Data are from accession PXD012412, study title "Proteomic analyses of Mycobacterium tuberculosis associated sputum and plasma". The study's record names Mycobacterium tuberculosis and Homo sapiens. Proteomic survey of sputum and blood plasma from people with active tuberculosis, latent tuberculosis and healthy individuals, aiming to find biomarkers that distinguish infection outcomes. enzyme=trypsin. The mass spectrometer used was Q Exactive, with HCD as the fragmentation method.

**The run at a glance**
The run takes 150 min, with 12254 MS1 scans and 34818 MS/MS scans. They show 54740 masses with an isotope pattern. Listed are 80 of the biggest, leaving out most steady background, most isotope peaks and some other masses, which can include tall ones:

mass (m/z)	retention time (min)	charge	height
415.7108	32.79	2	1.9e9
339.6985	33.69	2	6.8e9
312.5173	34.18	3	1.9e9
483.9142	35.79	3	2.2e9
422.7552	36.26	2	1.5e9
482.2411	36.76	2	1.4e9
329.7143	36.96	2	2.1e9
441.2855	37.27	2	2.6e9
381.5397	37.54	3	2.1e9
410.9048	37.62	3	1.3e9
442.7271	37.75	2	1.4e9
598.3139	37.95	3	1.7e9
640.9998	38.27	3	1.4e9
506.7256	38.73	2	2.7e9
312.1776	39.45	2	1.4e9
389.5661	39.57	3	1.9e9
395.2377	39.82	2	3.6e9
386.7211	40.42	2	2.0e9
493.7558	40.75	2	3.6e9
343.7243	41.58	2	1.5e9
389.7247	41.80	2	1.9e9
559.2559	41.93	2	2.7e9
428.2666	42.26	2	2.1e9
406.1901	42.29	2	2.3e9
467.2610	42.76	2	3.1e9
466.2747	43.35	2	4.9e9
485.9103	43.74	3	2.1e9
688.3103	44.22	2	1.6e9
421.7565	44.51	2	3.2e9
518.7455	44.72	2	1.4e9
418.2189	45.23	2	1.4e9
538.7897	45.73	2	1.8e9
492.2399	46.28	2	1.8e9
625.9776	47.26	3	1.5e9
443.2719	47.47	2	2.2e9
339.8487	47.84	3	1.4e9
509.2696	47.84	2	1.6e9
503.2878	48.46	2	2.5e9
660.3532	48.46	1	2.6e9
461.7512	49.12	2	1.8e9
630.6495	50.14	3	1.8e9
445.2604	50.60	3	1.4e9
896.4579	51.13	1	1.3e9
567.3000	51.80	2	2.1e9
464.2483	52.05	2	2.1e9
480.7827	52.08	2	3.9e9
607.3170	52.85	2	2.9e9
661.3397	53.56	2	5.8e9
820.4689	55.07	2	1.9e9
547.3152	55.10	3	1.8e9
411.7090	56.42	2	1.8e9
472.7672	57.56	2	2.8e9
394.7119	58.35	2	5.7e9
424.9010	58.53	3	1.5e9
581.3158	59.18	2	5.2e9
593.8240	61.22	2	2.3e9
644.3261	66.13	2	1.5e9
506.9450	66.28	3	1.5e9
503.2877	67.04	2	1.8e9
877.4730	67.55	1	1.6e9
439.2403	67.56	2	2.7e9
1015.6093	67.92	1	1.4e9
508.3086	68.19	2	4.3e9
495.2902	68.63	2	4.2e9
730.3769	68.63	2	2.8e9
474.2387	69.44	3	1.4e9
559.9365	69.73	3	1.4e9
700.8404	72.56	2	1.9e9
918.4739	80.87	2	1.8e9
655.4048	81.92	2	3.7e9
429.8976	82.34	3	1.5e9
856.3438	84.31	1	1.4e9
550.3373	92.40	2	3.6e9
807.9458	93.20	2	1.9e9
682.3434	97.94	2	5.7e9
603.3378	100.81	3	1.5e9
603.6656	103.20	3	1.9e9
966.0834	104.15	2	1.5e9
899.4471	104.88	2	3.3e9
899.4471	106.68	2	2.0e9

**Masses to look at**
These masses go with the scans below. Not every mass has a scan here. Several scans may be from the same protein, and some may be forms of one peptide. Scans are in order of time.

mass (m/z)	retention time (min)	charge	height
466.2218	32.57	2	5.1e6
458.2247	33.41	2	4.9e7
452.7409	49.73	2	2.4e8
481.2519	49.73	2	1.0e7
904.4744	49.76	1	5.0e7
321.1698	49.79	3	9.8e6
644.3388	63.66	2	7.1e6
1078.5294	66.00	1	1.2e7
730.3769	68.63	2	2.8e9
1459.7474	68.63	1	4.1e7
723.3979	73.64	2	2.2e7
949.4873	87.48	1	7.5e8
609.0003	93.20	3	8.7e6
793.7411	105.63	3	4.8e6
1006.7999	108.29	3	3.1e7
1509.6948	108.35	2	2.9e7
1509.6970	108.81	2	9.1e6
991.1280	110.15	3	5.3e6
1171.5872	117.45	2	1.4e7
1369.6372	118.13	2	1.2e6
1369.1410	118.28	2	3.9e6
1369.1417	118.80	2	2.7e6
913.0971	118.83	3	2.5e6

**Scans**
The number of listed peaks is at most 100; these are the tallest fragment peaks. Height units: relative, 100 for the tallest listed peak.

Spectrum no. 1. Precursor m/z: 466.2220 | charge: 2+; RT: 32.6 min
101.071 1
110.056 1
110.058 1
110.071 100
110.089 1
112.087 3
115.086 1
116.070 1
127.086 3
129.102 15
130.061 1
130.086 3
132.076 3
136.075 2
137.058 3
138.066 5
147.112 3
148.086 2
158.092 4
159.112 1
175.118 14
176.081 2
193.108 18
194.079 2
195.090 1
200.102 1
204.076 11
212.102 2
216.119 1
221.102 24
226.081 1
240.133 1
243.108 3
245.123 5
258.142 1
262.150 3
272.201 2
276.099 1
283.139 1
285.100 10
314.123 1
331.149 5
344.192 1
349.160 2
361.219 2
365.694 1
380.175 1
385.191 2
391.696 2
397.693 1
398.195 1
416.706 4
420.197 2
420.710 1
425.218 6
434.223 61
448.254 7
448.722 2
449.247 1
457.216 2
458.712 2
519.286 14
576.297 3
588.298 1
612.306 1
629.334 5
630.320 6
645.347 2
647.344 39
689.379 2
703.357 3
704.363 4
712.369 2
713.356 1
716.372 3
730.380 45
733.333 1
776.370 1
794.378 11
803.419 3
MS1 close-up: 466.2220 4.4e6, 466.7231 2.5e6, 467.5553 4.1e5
Peptide call: HM(ox)QASVSR
Match probability: 99%
Protein: Scavenger receptor cysteine-rich domain-containing protein DMBT1 (DMBT1, Q9UGM3)
Labelled peaks:
y1	175.118
y2	262.150
y3	361.219
y4	448.254
y5	519.286
y6	647.344
y7	794.378
y7^2+	397.693
b2	285.100
y1-NH3	158.092
y2-NH3	245.123
y3-NH3	344.192
y6-H2O	629.334
y6-NH3	630.320
y7-CH4SO	730.380
y7-H2O	776.370
y7-CH4SO^2+	365.694
b2-CH4SO	221.102
b3-CH4SO	349.160
b4-CH4SO	420.197
precursor-CH4SO^2+	434.223
precursor-H2O^2+	457.216
internal QA	200.102
internal ASV-H2O	240.133
internal ASV	258.142
internal M(ox)Q	276.099
imm Q	101.071
imm H	110.071
imm R-NH3	112.087

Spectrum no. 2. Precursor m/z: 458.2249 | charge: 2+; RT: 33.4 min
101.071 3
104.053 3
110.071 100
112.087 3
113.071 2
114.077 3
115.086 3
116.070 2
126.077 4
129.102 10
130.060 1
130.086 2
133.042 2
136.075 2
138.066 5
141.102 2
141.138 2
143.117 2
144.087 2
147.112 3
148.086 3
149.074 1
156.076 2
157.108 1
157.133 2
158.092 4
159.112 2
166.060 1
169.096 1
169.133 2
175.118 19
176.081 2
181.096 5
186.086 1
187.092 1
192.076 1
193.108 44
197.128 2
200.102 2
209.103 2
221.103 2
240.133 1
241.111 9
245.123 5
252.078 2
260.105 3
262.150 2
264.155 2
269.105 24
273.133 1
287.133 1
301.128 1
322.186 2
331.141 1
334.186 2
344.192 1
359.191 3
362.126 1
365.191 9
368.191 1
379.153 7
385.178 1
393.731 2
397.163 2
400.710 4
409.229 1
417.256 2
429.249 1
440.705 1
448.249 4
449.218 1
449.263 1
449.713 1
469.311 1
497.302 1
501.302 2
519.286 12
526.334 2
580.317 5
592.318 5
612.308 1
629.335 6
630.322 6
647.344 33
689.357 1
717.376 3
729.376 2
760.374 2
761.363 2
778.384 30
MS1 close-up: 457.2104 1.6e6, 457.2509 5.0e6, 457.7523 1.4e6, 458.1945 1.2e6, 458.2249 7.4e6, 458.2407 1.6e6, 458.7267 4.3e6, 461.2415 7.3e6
Relative to scan 1, the neutral mass is about 15.99 Da lighter. Recurring here: scan 1's y1, y2, y4, y5 and y6. Moved by the same mass: scan 1's b2 to 269.105, y7 to 778.384.
Peptide call: HMQASVSR
Match probability: 99%
Protein: Scavenger receptor cysteine-rich domain-containing protein DMBT1 (DMBT1, Q9UGM3)
Labelled peaks:
y1	175.118
y2	262.150
y4	448.249
y5	519.286
y6	647.344
y7	778.384
b2	269.105
b3	397.163
y1-H2O	157.108
y1-NH3	158.092
y2-NH3	245.123
y3-NH3	344.192
y6-H2O	629.335
y6-NH3	630.322
y7-H2O	760.374
y7-NH3	761.363
b3-H2O	379.153
a2	241.111
precursor-H2O^2+	449.218
precursor-NH3^2+	449.713
internal QA	200.102
internal MQ	260.105
internal QAS	287.133
internal MQA	331.141
imm Q	101.071
imm M	104.053
imm H	110.071
imm R-NH3	112.087

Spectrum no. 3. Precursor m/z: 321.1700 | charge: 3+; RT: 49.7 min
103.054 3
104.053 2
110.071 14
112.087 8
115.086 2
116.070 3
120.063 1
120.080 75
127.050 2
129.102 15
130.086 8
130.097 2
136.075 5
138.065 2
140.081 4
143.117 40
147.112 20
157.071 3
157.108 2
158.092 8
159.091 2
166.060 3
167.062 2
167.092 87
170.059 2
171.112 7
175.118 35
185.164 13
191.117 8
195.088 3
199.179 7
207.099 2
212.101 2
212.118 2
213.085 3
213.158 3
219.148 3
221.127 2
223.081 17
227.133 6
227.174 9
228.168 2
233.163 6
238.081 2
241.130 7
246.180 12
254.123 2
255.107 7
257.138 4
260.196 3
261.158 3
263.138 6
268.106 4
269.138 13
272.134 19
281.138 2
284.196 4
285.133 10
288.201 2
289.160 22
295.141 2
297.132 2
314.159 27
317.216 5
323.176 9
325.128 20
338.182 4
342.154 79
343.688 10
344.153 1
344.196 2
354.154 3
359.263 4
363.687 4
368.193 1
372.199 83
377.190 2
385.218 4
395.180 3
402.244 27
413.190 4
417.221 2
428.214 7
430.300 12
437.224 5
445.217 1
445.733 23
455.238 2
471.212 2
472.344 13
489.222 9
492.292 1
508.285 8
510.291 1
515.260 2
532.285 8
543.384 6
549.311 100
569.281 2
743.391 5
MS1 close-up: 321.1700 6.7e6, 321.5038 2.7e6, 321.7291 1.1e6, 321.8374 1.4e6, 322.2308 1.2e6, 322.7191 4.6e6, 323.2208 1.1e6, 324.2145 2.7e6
Peptide call: AFH(cam)FLNR
Match probability: 90%
Protein: Scavenger receptor cysteine-rich domain-containing protein DMBT1 (DMBT1, Q9UGM3)
Labelled peaks:
y1	175.118
y2	289.160
y3	402.244
y4	549.311
y5	743.391
y5^2+	372.199
y6^2+	445.733
b3	413.190
b3^2+	207.099
y1-H2O	157.108
y1-NH3	158.092
y2-NH3	272.134
y3-NH3	385.218
y4-NH3	532.285
y5-NH3^2+	363.687
y6-NH3^2+	437.224
b3-H2O	395.180
a2	191.117
internal FL-CO	233.163
internal FL	261.158
internal FH(cam)-CO	314.159
internal FH(cam)	342.154
internal H(cam)FL	455.238
internal FH(cam)F	489.222
internal H(cam)FLN	569.281
imm H	110.071
imm R-NH3	112.087
imm F	120.080

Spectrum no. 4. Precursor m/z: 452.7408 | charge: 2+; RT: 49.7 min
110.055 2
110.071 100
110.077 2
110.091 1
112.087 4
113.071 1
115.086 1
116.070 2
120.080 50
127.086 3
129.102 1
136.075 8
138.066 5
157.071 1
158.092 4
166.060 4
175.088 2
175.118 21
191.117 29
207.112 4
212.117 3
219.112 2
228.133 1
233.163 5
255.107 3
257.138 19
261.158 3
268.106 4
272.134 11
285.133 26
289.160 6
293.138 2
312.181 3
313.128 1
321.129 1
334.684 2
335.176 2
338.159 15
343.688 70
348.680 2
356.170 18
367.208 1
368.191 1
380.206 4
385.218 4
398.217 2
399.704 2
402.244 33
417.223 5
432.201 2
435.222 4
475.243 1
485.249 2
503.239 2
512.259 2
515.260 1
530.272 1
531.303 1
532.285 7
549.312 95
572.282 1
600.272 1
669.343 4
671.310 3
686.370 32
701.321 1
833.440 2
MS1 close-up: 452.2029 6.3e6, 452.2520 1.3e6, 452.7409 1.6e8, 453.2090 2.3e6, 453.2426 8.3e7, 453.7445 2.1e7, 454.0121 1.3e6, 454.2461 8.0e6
Compared with scan 3, the neutral mass is about 57.02 Da lighter. The peaks in common include scan 3's y1, y2, y3 and y4. Shifted by that mass, divided by the ion's charge: that scan's b3 to 356.170, y5 to 686.370, y5^2+ to 343.688, y6^2+ to 417.223.
Peptide call: AFHFLNR
Match probability: 99%
Protein: Scavenger receptor cysteine-rich domain-containing protein DMBT1 (DMBT1, Q9UGM3)
Labelled peaks:
y1	175.118
y2	289.160
y3	402.244
y4	549.312
y5	686.370
y5^2+	343.688
y6	833.440
y6^2+	417.223
b2	219.112
b3	356.170
b4	503.239
y1-NH3	158.092
y2-NH3	272.134
y3-NH3	385.218
y4-H2O	531.303
y4-NH3	532.285
y5-NH3	669.343
y5-NH3^2+	335.176
b3-H2O	338.159
a2	191.117
a4	475.243
internal LN	228.133
internal FL-CO	233.163
internal FH-CO	257.138
internal FL	261.158
internal FH	285.133
internal HFL	398.217
internal FHF	432.201
internal HFLN	512.259
imm H	110.071
imm R-NH3	112.087
imm F	120.080

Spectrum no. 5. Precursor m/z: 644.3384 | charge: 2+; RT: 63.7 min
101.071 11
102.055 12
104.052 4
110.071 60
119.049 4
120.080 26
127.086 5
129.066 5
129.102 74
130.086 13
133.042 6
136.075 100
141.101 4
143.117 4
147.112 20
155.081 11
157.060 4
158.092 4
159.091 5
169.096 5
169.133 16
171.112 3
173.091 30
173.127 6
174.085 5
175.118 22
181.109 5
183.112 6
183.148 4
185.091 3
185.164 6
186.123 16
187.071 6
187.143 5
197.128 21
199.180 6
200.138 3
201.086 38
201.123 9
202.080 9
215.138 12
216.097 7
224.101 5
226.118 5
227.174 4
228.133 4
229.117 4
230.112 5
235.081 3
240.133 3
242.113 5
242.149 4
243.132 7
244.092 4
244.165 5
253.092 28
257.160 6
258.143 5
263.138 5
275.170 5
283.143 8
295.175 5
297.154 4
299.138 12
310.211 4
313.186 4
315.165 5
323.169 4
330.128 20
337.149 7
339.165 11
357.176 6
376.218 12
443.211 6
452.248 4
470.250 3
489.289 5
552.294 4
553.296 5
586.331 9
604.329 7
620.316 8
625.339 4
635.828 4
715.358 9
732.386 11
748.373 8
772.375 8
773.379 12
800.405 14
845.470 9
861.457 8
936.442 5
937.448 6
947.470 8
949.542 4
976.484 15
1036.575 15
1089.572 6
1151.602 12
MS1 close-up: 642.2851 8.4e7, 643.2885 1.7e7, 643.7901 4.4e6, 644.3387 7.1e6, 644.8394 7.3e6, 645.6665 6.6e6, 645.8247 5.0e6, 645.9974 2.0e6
Peptide call: AEELIQDITQK
Match probability: 99%
Protein: Ezrin (EZR, P15311)
Labelled peaks:
y1	147.112
y2	275.170
y3	376.218
y5	604.329
y6	732.386
y7	845.470
b2	201.086
b3	330.128
b4	443.211
y1-H2O	129.102
y1-NH3	130.086
y2-H2O	257.160
y2-NH3	258.143
y6-NH3	715.358
a2	173.091
precursor-NH3^2+	635.828
imm Q	101.071
imm E	102.055

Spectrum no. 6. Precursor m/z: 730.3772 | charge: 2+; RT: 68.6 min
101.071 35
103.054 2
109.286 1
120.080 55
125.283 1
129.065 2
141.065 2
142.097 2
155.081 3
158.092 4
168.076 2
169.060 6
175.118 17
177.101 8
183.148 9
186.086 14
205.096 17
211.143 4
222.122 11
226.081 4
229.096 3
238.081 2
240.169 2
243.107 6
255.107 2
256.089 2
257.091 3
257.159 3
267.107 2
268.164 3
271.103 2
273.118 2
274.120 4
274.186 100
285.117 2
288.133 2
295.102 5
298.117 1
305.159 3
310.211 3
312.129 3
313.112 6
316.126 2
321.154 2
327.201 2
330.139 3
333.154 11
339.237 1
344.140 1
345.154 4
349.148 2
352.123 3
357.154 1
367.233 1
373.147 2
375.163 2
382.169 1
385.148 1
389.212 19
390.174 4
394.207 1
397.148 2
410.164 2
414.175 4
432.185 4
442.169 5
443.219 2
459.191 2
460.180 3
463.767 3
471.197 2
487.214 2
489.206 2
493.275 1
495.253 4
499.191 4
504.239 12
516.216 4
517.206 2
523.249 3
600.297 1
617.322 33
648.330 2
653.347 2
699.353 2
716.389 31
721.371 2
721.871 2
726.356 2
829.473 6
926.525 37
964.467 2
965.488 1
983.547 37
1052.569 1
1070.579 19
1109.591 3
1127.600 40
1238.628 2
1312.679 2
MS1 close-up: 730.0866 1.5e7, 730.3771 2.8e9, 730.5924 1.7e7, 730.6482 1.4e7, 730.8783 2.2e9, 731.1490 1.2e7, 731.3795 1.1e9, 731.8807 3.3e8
Peptide call: FGQGSGPIVLDDVR
Match probability: 99%
Protein: Scavenger receptor cysteine-rich domain-containing protein DMBT1 (DMBT1, Q9UGM3)
Labelled peaks:
y1	175.118
y2	274.186
y3	389.212
y4	504.239
y5	617.322
y6	716.389
y7	829.473
y8	926.525
y8^2+	463.767
y9	983.547
y10	1070.579
y11	1127.600
y13	1312.679
b2	205.096
b3	333.154
b4	390.174
y1-NH3	158.092
y2-NH3	257.159
y4-NH3	487.214
y5-NH3	600.297
y10-H2O	1052.569
y11-H2O	1109.591
y12-NH3	1238.628
y13-NH3^2+	648.330
b3-NH3	316.126
b4-NH3	373.147
b5-NH3	460.180
b6-H2O	516.216
b6-NH3	517.206
b8-H2O	726.356
a2	177.101
a3	305.159
precursor-H2O^2+	721.371
internal GP	155.081
internal PI-CO	183.148
internal GQ	186.086
internal PI	211.143
internal GQG	243.107
internal QGS-H2O	255.107
internal GPI	268.164
internal QGS	273.118
internal PIV	310.211
internal GQGS	330.139
internal GPIV	367.233
internal PIVLDD	653.347
imm Q	101.071
imm F	120.080
precursor-H2O^2+ isotope	721.871

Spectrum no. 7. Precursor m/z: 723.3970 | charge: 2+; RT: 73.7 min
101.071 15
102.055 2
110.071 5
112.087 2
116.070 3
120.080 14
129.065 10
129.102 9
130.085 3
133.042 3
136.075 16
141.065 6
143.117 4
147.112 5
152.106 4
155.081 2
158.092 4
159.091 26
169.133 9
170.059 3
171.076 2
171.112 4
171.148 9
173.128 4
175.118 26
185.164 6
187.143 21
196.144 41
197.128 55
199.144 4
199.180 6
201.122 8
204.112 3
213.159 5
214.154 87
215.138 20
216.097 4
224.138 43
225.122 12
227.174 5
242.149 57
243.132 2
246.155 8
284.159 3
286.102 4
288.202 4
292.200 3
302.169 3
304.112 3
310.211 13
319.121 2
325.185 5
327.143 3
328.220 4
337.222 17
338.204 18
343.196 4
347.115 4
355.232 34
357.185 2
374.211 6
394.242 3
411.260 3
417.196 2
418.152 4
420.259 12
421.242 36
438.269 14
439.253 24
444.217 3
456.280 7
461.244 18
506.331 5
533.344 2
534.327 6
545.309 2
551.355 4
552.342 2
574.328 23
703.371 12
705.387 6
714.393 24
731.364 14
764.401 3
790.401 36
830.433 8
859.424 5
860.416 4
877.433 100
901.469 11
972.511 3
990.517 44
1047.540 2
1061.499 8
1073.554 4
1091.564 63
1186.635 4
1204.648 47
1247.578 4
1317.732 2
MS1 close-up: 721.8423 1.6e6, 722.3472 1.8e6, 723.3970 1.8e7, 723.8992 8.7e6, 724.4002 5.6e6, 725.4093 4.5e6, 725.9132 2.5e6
Peptide call: QLLTLSSELSQAR
Match probability: 99%
Protein: Ezrin (EZR, P15311)
Labelled peaks:
y1	175.118
y2	246.155
y3	374.211
y4	461.244
y5	574.328
y6	703.371
y7	790.401
y8	877.433
y9	990.517
y10	1091.564
y11	1204.648
y12	1317.732
b2	242.149
b3	355.232
b4	456.280
y1-NH3	158.092
y3-NH3	357.185
y4-NH3	444.217
y8-H2O	859.424
y9-H2O	972.511
y10-H2O	1073.554
y11-H2O	1186.635
b2-H2O	224.138
b2-NH3	225.122
b3-H2O	337.222
b3-NH3	338.204
b4-H2O	438.269
b4-NH3	439.253
b5-H2O	551.355
a1	101.071
a2	214.154
precursor-H2O^2+	714.393
internal LS-CO	173.128
internal LT-CO	187.143
internal LT-H2O	197.128
internal LL-CO	199.180
internal LS	201.122
internal LT	215.138
internal SQ	216.097
internal LL	227.174
internal EL	243.132
internal TLS-H2O	284.159
internal SSE-H2O	286.102
internal TLS	302.169
internal SSE	304.112
internal LLT-H2O	310.211
internal LLT	328.220
internal LSSE	417.196
imm E	102.055
imm R-NH3	112.087

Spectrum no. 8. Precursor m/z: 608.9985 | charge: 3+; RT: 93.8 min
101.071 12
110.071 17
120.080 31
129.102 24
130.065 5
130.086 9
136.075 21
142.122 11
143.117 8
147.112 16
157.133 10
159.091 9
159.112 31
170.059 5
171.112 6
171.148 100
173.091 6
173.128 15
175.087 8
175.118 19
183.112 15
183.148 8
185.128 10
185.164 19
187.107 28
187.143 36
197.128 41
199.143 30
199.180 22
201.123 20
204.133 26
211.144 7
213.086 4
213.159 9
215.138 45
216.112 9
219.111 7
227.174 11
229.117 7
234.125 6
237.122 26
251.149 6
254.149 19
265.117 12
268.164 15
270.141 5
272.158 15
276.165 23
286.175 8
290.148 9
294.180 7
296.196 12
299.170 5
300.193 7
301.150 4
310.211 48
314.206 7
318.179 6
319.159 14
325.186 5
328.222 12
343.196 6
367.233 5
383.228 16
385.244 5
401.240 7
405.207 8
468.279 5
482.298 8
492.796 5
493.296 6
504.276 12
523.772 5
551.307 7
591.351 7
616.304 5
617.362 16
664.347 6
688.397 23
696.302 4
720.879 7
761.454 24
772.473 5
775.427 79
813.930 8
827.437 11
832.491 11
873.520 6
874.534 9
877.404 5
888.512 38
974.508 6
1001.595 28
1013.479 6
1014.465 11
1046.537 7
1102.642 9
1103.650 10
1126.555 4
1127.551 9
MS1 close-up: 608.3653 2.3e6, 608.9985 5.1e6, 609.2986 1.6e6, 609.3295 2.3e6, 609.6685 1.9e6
Peptide call: no peptide assigned
Part of the spectrum fits: ITLLSALVETR, charge 2, m/z 608.36; its peaks: y1 175.118, b2 215.138, y2 276.165, b3 328.222, y3 405.207, y4 504.276, y5 617.362, y6 688.397, y7 775.427, y8 888.512, y9 1001.595, y10 1102.642

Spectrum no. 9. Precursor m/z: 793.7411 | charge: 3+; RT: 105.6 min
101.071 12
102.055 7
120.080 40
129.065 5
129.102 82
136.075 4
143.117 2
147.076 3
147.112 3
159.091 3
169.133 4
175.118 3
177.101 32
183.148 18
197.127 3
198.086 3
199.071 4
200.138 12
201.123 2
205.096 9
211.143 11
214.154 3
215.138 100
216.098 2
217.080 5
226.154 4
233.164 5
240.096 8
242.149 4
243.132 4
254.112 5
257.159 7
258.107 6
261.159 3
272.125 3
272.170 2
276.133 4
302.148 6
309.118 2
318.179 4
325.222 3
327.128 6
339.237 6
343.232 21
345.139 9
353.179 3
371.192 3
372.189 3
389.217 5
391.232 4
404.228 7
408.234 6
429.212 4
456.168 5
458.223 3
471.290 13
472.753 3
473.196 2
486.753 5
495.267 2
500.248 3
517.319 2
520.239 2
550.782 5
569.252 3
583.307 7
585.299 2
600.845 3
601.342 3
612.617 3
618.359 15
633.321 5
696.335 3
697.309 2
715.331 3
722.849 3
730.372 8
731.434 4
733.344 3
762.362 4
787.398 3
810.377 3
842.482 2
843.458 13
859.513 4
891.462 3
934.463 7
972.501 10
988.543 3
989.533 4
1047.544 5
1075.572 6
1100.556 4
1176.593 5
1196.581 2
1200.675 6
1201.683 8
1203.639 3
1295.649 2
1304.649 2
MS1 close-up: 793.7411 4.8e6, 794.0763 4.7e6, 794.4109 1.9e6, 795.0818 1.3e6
Peptide call: GFPIKEDFLEQSEQLFGAKPV
Match probability: 99%
Protein: Alpha-2-antiplasmin (SERPINF2, P08697)
Labelled peaks:
y2	215.138
y3	343.232
y5	471.290
y6	618.359
y7	731.434
y9	988.543
y10	1075.572
y11	1203.639
b2	205.096
b3	302.148
b5^2+	272.170
b7	787.398
b8	934.463
b9	1047.544
b10	1176.593
b11	1304.649
b12^2+	696.335
y2-H2O	197.127
y3-H2O	325.222
y8-NH3	842.482
a2	177.101
internal GAK	257.159
internal FGA	276.133
internal LFG	318.179
internal EQS-H2O	327.128
internal PIK	339.237
internal EQS	345.139
internal LEQ-H2O	353.179
internal LEQ	371.192
internal QLF	389.217
internal FGAK	404.228
internal LEQS	458.223
internal QSEQ	473.196
internal KEDF	520.239
internal PIKED	583.307
internal PIKEDF	730.372
imm Q	101.071
imm E	102.055
imm F	120.080

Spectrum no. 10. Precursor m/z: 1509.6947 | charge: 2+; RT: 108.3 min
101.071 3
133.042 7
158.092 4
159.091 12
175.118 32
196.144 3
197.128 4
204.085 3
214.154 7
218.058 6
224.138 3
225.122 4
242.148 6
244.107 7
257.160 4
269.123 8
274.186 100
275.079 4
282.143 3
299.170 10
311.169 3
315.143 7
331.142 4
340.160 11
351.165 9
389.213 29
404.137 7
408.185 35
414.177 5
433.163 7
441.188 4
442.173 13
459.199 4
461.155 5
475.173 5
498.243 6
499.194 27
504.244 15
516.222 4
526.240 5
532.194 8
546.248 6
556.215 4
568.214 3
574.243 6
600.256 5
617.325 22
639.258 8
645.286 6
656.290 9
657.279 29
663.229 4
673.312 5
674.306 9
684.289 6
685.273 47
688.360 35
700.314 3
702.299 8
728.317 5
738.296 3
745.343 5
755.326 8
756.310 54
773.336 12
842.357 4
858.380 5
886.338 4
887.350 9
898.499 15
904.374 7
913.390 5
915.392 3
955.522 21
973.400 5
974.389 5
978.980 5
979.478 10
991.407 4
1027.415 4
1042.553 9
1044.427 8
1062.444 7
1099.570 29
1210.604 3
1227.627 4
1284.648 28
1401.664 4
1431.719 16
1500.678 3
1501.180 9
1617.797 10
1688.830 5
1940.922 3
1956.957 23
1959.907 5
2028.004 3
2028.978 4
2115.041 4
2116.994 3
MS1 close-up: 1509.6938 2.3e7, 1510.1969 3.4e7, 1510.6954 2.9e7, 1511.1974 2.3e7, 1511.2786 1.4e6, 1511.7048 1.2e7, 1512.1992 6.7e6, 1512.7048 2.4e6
Peptide call: QLGC(cam)GWAMSAPGNAWFGQGSGPIALDDVR
Match probability: 99%
Protein: Scavenger receptor cysteine-rich domain-containing protein DMBT1 (DMBT1, Q9UGM3)
Labelled peaks:
y1	175.118
y2	274.186
y3	389.213
y4	504.244
y5	617.325
y6	688.360
y8	898.499
y9	955.522
y10	1042.553
y11	1099.570
y12	1227.627
y13	1284.648
y14	1431.719
y15	1617.797
y16	1688.830
y19	1956.957
y19^2+	978.980
b2	242.148
b3	299.170
b4	459.199
b5	516.222
b6	702.299
b7	773.336
b8	904.374
b9	991.407
b10	1062.444
y1-NH3	158.092
y2-NH3	257.160
y12-NH3	1210.604
b2-H2O	224.138
b2-NH3	225.122
b3-NH3	282.143
b4-H2O	441.188
b4-NH3	442.173
b5-NH3	499.194
b6-H2O	684.289
b6-NH3	685.273
b7-H2O	755.326
b7-NH3	756.310
b8-NH3	887.350
b9-H2O	973.400
b9-NH3	974.389
b10-H2O	1044.427
a1	101.071
a2	214.154
a6	674.306
a7	745.343
precursor-H2O^2+	1500.678
precursor-NH3^2+	1501.180
internal GC(cam)	218.058
internal GW	244.107
internal PGN	269.123
internal GC(cam)G	275.079
internal GWA	315.143
internal LGC(cam)	331.142
internal APGN	340.160
internal C(cam)GW	404.137
internal GC(cam)GW	461.155
internal C(cam)GWA	475.173
internal PGNAW	526.240
imm C(cam)	133.042
imm W	159.091
y19^2+ isotope	979.478

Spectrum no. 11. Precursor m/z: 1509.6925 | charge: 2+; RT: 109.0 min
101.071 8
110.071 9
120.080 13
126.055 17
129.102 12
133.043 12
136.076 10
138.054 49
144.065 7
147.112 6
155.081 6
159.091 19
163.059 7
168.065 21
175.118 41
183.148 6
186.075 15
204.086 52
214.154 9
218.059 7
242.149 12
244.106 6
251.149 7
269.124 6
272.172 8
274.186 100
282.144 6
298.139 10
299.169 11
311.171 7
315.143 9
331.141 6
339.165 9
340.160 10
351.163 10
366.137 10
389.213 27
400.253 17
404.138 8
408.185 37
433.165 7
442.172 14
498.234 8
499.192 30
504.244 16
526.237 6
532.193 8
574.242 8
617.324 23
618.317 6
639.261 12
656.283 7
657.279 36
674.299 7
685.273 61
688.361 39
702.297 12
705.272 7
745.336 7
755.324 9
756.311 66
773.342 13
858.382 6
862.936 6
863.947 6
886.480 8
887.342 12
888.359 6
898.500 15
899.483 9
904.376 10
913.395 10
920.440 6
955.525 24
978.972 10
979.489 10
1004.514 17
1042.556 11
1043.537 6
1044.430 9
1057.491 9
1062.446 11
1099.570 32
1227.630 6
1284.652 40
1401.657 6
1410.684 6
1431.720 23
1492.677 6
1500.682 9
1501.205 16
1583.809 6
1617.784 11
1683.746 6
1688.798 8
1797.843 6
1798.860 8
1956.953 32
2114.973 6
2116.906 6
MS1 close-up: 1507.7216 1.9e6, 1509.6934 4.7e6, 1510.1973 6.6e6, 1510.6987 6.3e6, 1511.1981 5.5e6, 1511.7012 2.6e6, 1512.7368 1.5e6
Same precursor as scan 10. The peaks in common include scan 10's y10, y11, y12, y13, y14, y15, y19 and y19^2+.
Peptide call: QLGC(cam)GWAMSAPGNAWFGQGSGPIALDDVR
Match probability: 99%
Protein: Scavenger receptor cysteine-rich domain-containing protein DMBT1 (DMBT1, Q9UGM3)
Labelled peaks:
y1	175.118
y2	274.186
y3	389.213
y4	504.244
y5	617.324
y6	688.361
y8	898.500
y9	955.525
y10	1042.556
y11	1099.570
y12	1227.630
y13	1284.652
y14	1431.720
y15	1617.784
y19	1956.953
y19^2+	978.972
b2	242.149
b3	299.169
b6	702.297
b7	773.342
b8	904.376
b10	1062.446
b3-NH3	282.144
b4-NH3	442.172
b5-NH3	499.192
b6-NH3	685.273
b7-H2O	755.324
b7-NH3	756.311
b8-NH3	887.342
b10-H2O	1044.430
a1	101.071
a2	214.154
precursor-H2O^2+	1500.682
internal PG	155.081
internal GC(cam)	218.059
internal GW	244.106
internal PGN	269.124
internal GWA	315.143
internal LGC(cam)	331.141
internal APGN	340.160
internal C(cam)GW	404.138
internal PGNAW	526.237
imm F	120.080
imm C(cam)	133.043
imm W	159.091

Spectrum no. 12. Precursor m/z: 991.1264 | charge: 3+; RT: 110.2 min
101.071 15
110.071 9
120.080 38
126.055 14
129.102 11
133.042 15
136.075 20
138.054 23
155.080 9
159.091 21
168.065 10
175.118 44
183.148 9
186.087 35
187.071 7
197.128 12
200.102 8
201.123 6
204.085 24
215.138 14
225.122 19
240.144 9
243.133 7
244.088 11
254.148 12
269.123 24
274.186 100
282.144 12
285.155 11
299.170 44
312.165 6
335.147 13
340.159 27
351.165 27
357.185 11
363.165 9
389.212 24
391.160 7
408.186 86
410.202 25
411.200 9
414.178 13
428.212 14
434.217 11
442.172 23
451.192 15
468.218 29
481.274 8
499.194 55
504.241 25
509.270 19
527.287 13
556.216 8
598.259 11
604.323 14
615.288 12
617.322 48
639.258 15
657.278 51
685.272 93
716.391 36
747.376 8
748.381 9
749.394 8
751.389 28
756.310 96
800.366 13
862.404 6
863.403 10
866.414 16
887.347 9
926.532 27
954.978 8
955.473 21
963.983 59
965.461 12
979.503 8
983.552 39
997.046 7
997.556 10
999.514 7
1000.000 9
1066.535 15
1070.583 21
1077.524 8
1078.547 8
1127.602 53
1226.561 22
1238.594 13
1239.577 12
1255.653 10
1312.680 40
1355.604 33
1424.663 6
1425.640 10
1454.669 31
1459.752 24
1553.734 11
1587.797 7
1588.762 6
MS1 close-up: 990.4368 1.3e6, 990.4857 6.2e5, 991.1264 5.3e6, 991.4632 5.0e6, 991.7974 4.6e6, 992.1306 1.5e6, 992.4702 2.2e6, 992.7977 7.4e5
Compared with scan 6, the neutral mass is about 1511.62 Da heavier. Recurring here: that scan's y4, y5, y6, y8, y9, y10, y11 and y13.
Peptide call: (pyro)-QLGC(cam)GWAMSAPGNAQFGQGSGPIVLDDVR
Match probability: 99%
Protein: Scavenger receptor cysteine-rich domain-containing protein DMBT1 (DMBT1, Q9UGM3)
Labelled peaks:
y1	175.118
y2	274.186
y3	389.212
y4	504.241
y5	617.322
y6	716.391
y8	926.532
y9	983.552
y10	1070.583
y11	1127.602
y12	1255.653
y13	1312.680
y14	1459.752
y15	1587.797
y19^2+	963.983
b2	225.122
b3	282.144
b4	442.172
b5	499.194
b6	685.272
b7	756.310
b8	887.347
y19-H2O^2+	954.978
y19-NH3^2+	955.473
a2	197.128
a3	254.148
a4	414.178
a6	657.278
internal PG	155.080
internal NA	186.087
internal AQ	200.102
internal PGN	269.123
internal APGN	340.159
internal PGNAQ	468.218
internal PGNAQF	615.288
imm Q	101.071
imm F	120.080
imm C(cam)	133.042
imm W	159.091

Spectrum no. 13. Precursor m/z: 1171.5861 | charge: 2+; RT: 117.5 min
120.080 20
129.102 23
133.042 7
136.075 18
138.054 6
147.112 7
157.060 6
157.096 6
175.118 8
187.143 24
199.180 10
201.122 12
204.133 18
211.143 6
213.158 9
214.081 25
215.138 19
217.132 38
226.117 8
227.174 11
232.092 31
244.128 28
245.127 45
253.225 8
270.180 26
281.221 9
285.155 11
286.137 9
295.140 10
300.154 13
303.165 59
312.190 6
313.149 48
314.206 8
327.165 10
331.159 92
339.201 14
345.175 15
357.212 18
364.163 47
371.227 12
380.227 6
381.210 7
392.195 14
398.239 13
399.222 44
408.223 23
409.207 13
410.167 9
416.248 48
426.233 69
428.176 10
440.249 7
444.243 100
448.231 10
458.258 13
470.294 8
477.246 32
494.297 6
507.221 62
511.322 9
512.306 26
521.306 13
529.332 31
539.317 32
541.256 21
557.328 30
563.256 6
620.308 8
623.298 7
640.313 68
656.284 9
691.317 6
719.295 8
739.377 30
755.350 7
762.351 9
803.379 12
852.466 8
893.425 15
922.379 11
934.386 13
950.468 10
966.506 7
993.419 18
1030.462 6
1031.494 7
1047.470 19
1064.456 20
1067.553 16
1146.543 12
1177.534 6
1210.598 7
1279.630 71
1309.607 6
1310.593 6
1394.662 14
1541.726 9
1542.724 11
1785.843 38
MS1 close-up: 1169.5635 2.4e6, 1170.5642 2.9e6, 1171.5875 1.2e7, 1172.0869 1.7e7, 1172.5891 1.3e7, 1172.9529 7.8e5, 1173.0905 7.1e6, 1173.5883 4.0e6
Peptide call: SSGVLLPFFDPDTNIVYLC(cam)GK
Match probability: 99%
Protein: Coronin-1A (CORO1A, P31146)
Labelled peaks:
y1	147.112
y2	204.133
y3	364.163
y4	477.246
y5	640.313
y6	739.377
y7	852.466
y8	966.506
y9	1067.553
y11	1279.630
y12	1394.662
y13	1541.726
y15	1785.843
y15^2+	893.425
b3	232.092
b4	331.159
b5	444.243
b6	557.328
y1-H2O	129.102
b2-H2O	157.060
b3-H2O	214.081
b4-H2O	313.149
b5-H2O	426.233
b6-H2O	539.317
a4	303.165
a5	416.248
a6	529.332
internal GV	157.096
internal LL-CO	199.180
internal LP	211.143
internal VL	213.158
internal PF-CO	217.132
internal SGV-H2O	226.117
internal LL	227.174
internal SGV	244.128
internal PF	245.127
internal GVL	270.180
internal SGVL	357.212
internal PFF	392.195
internal FFD	410.167
internal PDTN	428.176
internal PFFD	507.221
internal PDTNI	541.256
imm F	120.080
imm C(cam)	133.042
imm Y	136.075
y13 isotope	1542.724

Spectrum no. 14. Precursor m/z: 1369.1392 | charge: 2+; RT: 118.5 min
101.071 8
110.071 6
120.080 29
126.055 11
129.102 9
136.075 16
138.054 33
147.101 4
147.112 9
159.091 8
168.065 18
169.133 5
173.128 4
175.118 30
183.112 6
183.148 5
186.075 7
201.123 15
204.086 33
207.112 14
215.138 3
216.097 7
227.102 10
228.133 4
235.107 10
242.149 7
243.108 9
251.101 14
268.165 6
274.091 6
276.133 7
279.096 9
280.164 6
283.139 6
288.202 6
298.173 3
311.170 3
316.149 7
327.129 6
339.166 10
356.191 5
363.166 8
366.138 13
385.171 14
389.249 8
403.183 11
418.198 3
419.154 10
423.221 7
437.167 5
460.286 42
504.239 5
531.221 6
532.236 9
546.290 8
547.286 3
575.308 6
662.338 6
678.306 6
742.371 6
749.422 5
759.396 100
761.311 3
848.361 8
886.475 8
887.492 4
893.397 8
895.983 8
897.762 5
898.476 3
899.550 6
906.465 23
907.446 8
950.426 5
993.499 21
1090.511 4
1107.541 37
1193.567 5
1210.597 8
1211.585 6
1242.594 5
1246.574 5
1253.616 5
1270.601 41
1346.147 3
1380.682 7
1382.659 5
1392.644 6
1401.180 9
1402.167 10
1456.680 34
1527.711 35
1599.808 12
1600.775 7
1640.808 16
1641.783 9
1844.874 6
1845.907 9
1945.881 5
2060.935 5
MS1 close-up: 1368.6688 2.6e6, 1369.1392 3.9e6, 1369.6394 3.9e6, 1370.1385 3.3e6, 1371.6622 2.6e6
Peptide call: SDISFQNTGFLAWYNSFPSDATLR
Match probability: 98%
Protein: Scavenger receptor cysteine-rich domain-containing protein DMBT1 (DMBT1, Q9UGM3)
Labelled peaks:
y1	175.118
y2	288.202
y3	389.249
y4	460.286
y5	575.308
y6	662.338
y7	759.396
y8	906.465
y9	993.499
y10	1107.541
y11	1270.601
y12	1456.680
y13	1527.711
y14	1640.808
y16	1844.874
y21^2+	1211.585
b3	316.149
b4	403.183
b6	678.306
b8	893.397
b9	950.426
y7-NH3	742.371
y10-NH3	1090.511
b4-H2O	385.171
b5-H2O	532.236
internal IS-CO	173.128
internal IS-H2O	183.112
internal IS	201.123
internal SF-CO	207.112
internal TL	215.138
internal NT	216.097
internal SF	235.107
internal QN	243.108
internal FQ	276.133
internal SFQ	363.166
imm Q	101.071
imm F	120.080
imm Y	136.075
imm W	159.091

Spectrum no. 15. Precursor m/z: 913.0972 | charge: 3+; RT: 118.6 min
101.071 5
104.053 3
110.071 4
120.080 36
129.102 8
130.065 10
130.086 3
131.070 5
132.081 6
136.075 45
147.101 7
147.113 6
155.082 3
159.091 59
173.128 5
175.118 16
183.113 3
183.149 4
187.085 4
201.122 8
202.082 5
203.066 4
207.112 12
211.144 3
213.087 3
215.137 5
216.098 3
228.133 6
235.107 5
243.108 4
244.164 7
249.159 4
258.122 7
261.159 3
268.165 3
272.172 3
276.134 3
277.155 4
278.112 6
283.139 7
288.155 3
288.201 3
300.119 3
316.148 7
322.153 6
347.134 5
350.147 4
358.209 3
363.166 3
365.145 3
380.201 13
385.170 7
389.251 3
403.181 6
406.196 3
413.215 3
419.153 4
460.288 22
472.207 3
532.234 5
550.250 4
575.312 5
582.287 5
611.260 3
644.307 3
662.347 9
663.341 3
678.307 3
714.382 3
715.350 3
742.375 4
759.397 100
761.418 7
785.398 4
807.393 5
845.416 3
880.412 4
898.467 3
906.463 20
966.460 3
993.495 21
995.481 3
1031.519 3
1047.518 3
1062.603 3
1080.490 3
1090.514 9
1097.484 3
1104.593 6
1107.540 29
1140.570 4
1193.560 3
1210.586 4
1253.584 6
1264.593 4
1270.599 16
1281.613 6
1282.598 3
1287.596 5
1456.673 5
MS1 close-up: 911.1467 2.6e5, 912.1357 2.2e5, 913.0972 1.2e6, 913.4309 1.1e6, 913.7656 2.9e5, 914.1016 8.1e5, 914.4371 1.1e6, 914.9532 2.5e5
The same neutral mass as scan 14, in a different charge state and at about the same time. Recurring here: scan 14's y5, y6, y7, y8, y9, y10, y11 and y12.
Peptide call: SDISFQNTGFLAWYNSFPSDATLR
Match probability: 99%
Protein: Scavenger receptor cysteine-rich domain-containing protein DMBT1 (DMBT1, Q9UGM3)
Labelled peaks:
y1	175.118
y2	288.201
y3	389.251
y4	460.288
y5	575.312
y6	662.347
y7	759.397
y7^2+	380.201
y8	906.463
y9	993.495
y10	1107.540
y11	1270.599
y12	1456.673
b2	203.066
b3	316.148
b4	403.181
b5	550.250
b6	678.307
b10	1097.484
b12	1281.613
y7-NH3	742.375
y10-NH3	1090.514
y11-NH3	1253.584
b4-H2O	385.170
b5-H2O	532.234
b12-NH3	1264.593
a3	288.155
internal IS-CO	173.128
internal IS-H2O	183.113
internal IS	201.122
internal NS	202.082
internal SF-CO	207.112
internal TL	215.137
internal NT	216.098
internal SF	235.107
internal QN	243.108
internal AW	258.122
internal FL	261.159
internal FQ	276.134
internal YN	278.112
internal PSD	300.119
internal WY-CO	322.153
internal YNS-H2O	347.134
internal WY	350.147
internal SFQ	363.166
internal YNS	365.145
imm Q	101.071
imm F	120.080
imm Y	136.075
imm W	159.091

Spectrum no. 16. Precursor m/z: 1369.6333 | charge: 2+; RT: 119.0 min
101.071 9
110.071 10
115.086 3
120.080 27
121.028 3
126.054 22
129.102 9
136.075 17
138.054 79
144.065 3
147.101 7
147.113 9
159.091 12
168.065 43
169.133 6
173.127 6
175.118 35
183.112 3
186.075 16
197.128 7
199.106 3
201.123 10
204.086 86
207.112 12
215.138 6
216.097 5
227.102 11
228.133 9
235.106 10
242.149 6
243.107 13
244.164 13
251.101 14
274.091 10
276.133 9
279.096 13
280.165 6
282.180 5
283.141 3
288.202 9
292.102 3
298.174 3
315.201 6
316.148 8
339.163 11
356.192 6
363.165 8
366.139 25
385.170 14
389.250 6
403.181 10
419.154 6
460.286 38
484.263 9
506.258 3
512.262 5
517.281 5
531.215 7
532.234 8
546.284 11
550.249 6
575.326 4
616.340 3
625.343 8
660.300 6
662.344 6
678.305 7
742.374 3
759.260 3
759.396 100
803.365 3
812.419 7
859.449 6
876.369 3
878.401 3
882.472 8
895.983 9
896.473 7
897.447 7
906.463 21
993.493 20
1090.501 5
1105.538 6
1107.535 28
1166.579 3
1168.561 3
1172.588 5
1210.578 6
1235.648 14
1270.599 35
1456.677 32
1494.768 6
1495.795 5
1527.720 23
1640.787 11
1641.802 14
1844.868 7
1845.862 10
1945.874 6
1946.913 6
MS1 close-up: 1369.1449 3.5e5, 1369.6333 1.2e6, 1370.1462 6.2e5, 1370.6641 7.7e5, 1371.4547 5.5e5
Peptide call: SDISFQN(deam)TGFLAWYNSFPSDATLR
Match probability: 40%
Close rivals: something else 60%
Protein: Scavenger receptor cysteine-rich domain-containing protein DMBT1 (DMBT1, Q9UGM3), if the peptide is right
Labelled peaks:
y1	175.118
y2	288.202
y3	389.250
y4	460.286
y6	662.344
y7	759.396
y8	906.463
y9	993.493
y10	1107.535
y11	1270.599
y12	1456.677
y13	1527.720
y14	1640.787
b3	316.148
b4	403.181
b5	550.249
b6	678.305
y7-NH3	742.374
y10-NH3	1090.501
b4-H2O	385.170
b5-H2O	532.234
b6-H2O	660.300
b8-H2O	876.369
internal IS-CO	173.127
internal IS-H2O	183.112
internal TL-H2O	197.128
internal IS	201.123
internal SF-CO	207.112
internal TL	215.138
internal SF	235.106
internal FQ	276.133
internal SFQ	363.165
imm Q	101.071
imm F	120.080
imm Y	136.075
imm W	159.091
y14 isotope	1641.802

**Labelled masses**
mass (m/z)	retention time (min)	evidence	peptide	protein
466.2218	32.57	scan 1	HM(ox)QASVSR	DMBT1
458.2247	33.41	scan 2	HMQASVSR	DMBT1
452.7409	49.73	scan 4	AFHFLNR	DMBT1
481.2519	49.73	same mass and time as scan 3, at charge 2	AFH(cam)FLNR	DMBT1
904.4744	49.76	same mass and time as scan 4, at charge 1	AFHFLNR	DMBT1
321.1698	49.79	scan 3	AFH(cam)FLNR	DMBT1
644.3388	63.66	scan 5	AEELIQDITQK	EZR
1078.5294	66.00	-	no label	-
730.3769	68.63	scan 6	FGQGSGPIVLDDVR	DMBT1
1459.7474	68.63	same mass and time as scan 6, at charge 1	FGQGSGPIVLDDVR	DMBT1
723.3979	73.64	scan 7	QLLTLSSELSQAR	EZR
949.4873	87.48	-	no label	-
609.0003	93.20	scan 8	no label	-
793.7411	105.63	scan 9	GFPIKEDFLEQSEQLFGAKPV	SERPINF2
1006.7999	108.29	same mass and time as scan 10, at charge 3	QLGC(cam)GWAMSAPGNAWFGQGSGPIALDDVR	DMBT1
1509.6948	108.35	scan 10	QLGC(cam)GWAMSAPGNAWFGQGSGPIALDDVR	DMBT1
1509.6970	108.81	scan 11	QLGC(cam)GWAMSAPGNAWFGQGSGPIALDDVR	DMBT1
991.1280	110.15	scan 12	(pyro)-QLGC(cam)GWAMSAPGNAQFGQGSGPIVLDDVR	DMBT1
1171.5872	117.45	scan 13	SSGVLLPFFDPDTNIVYLC(cam)GK	CORO1A
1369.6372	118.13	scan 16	SDISFQN(deam)TGFLAWYNSFPSDATLR (only a guess)	DMBT1, if the peptide is right
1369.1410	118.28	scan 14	SDISFQNTGFLAWYNSFPSDATLR	DMBT1
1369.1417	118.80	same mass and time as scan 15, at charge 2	SDISFQNTGFLAWYNSFPSDATLR	DMBT1
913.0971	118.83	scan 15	SDISFQNTGFLAWYNSFPSDATLR	DMBT1

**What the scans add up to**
- Scans 1, 2, 3, 4, 6, 10, 11, 12, 14 and 15: 6 peptides of Scavenger receptor cysteine-rich domain-containing protein DMBT1 (DMBT1, Q9UGM3). These scans cover residues 142-170, 274-302, 1861-1884, 2131-2138 and 2346-2352 of its 2413 residues. Scan 16 may belong here too.
- Scans 5 and 7: 2 peptides of Ezrin (EZR, P15311). These scans cover residues 90-100 and 530-542 of its 586 residues.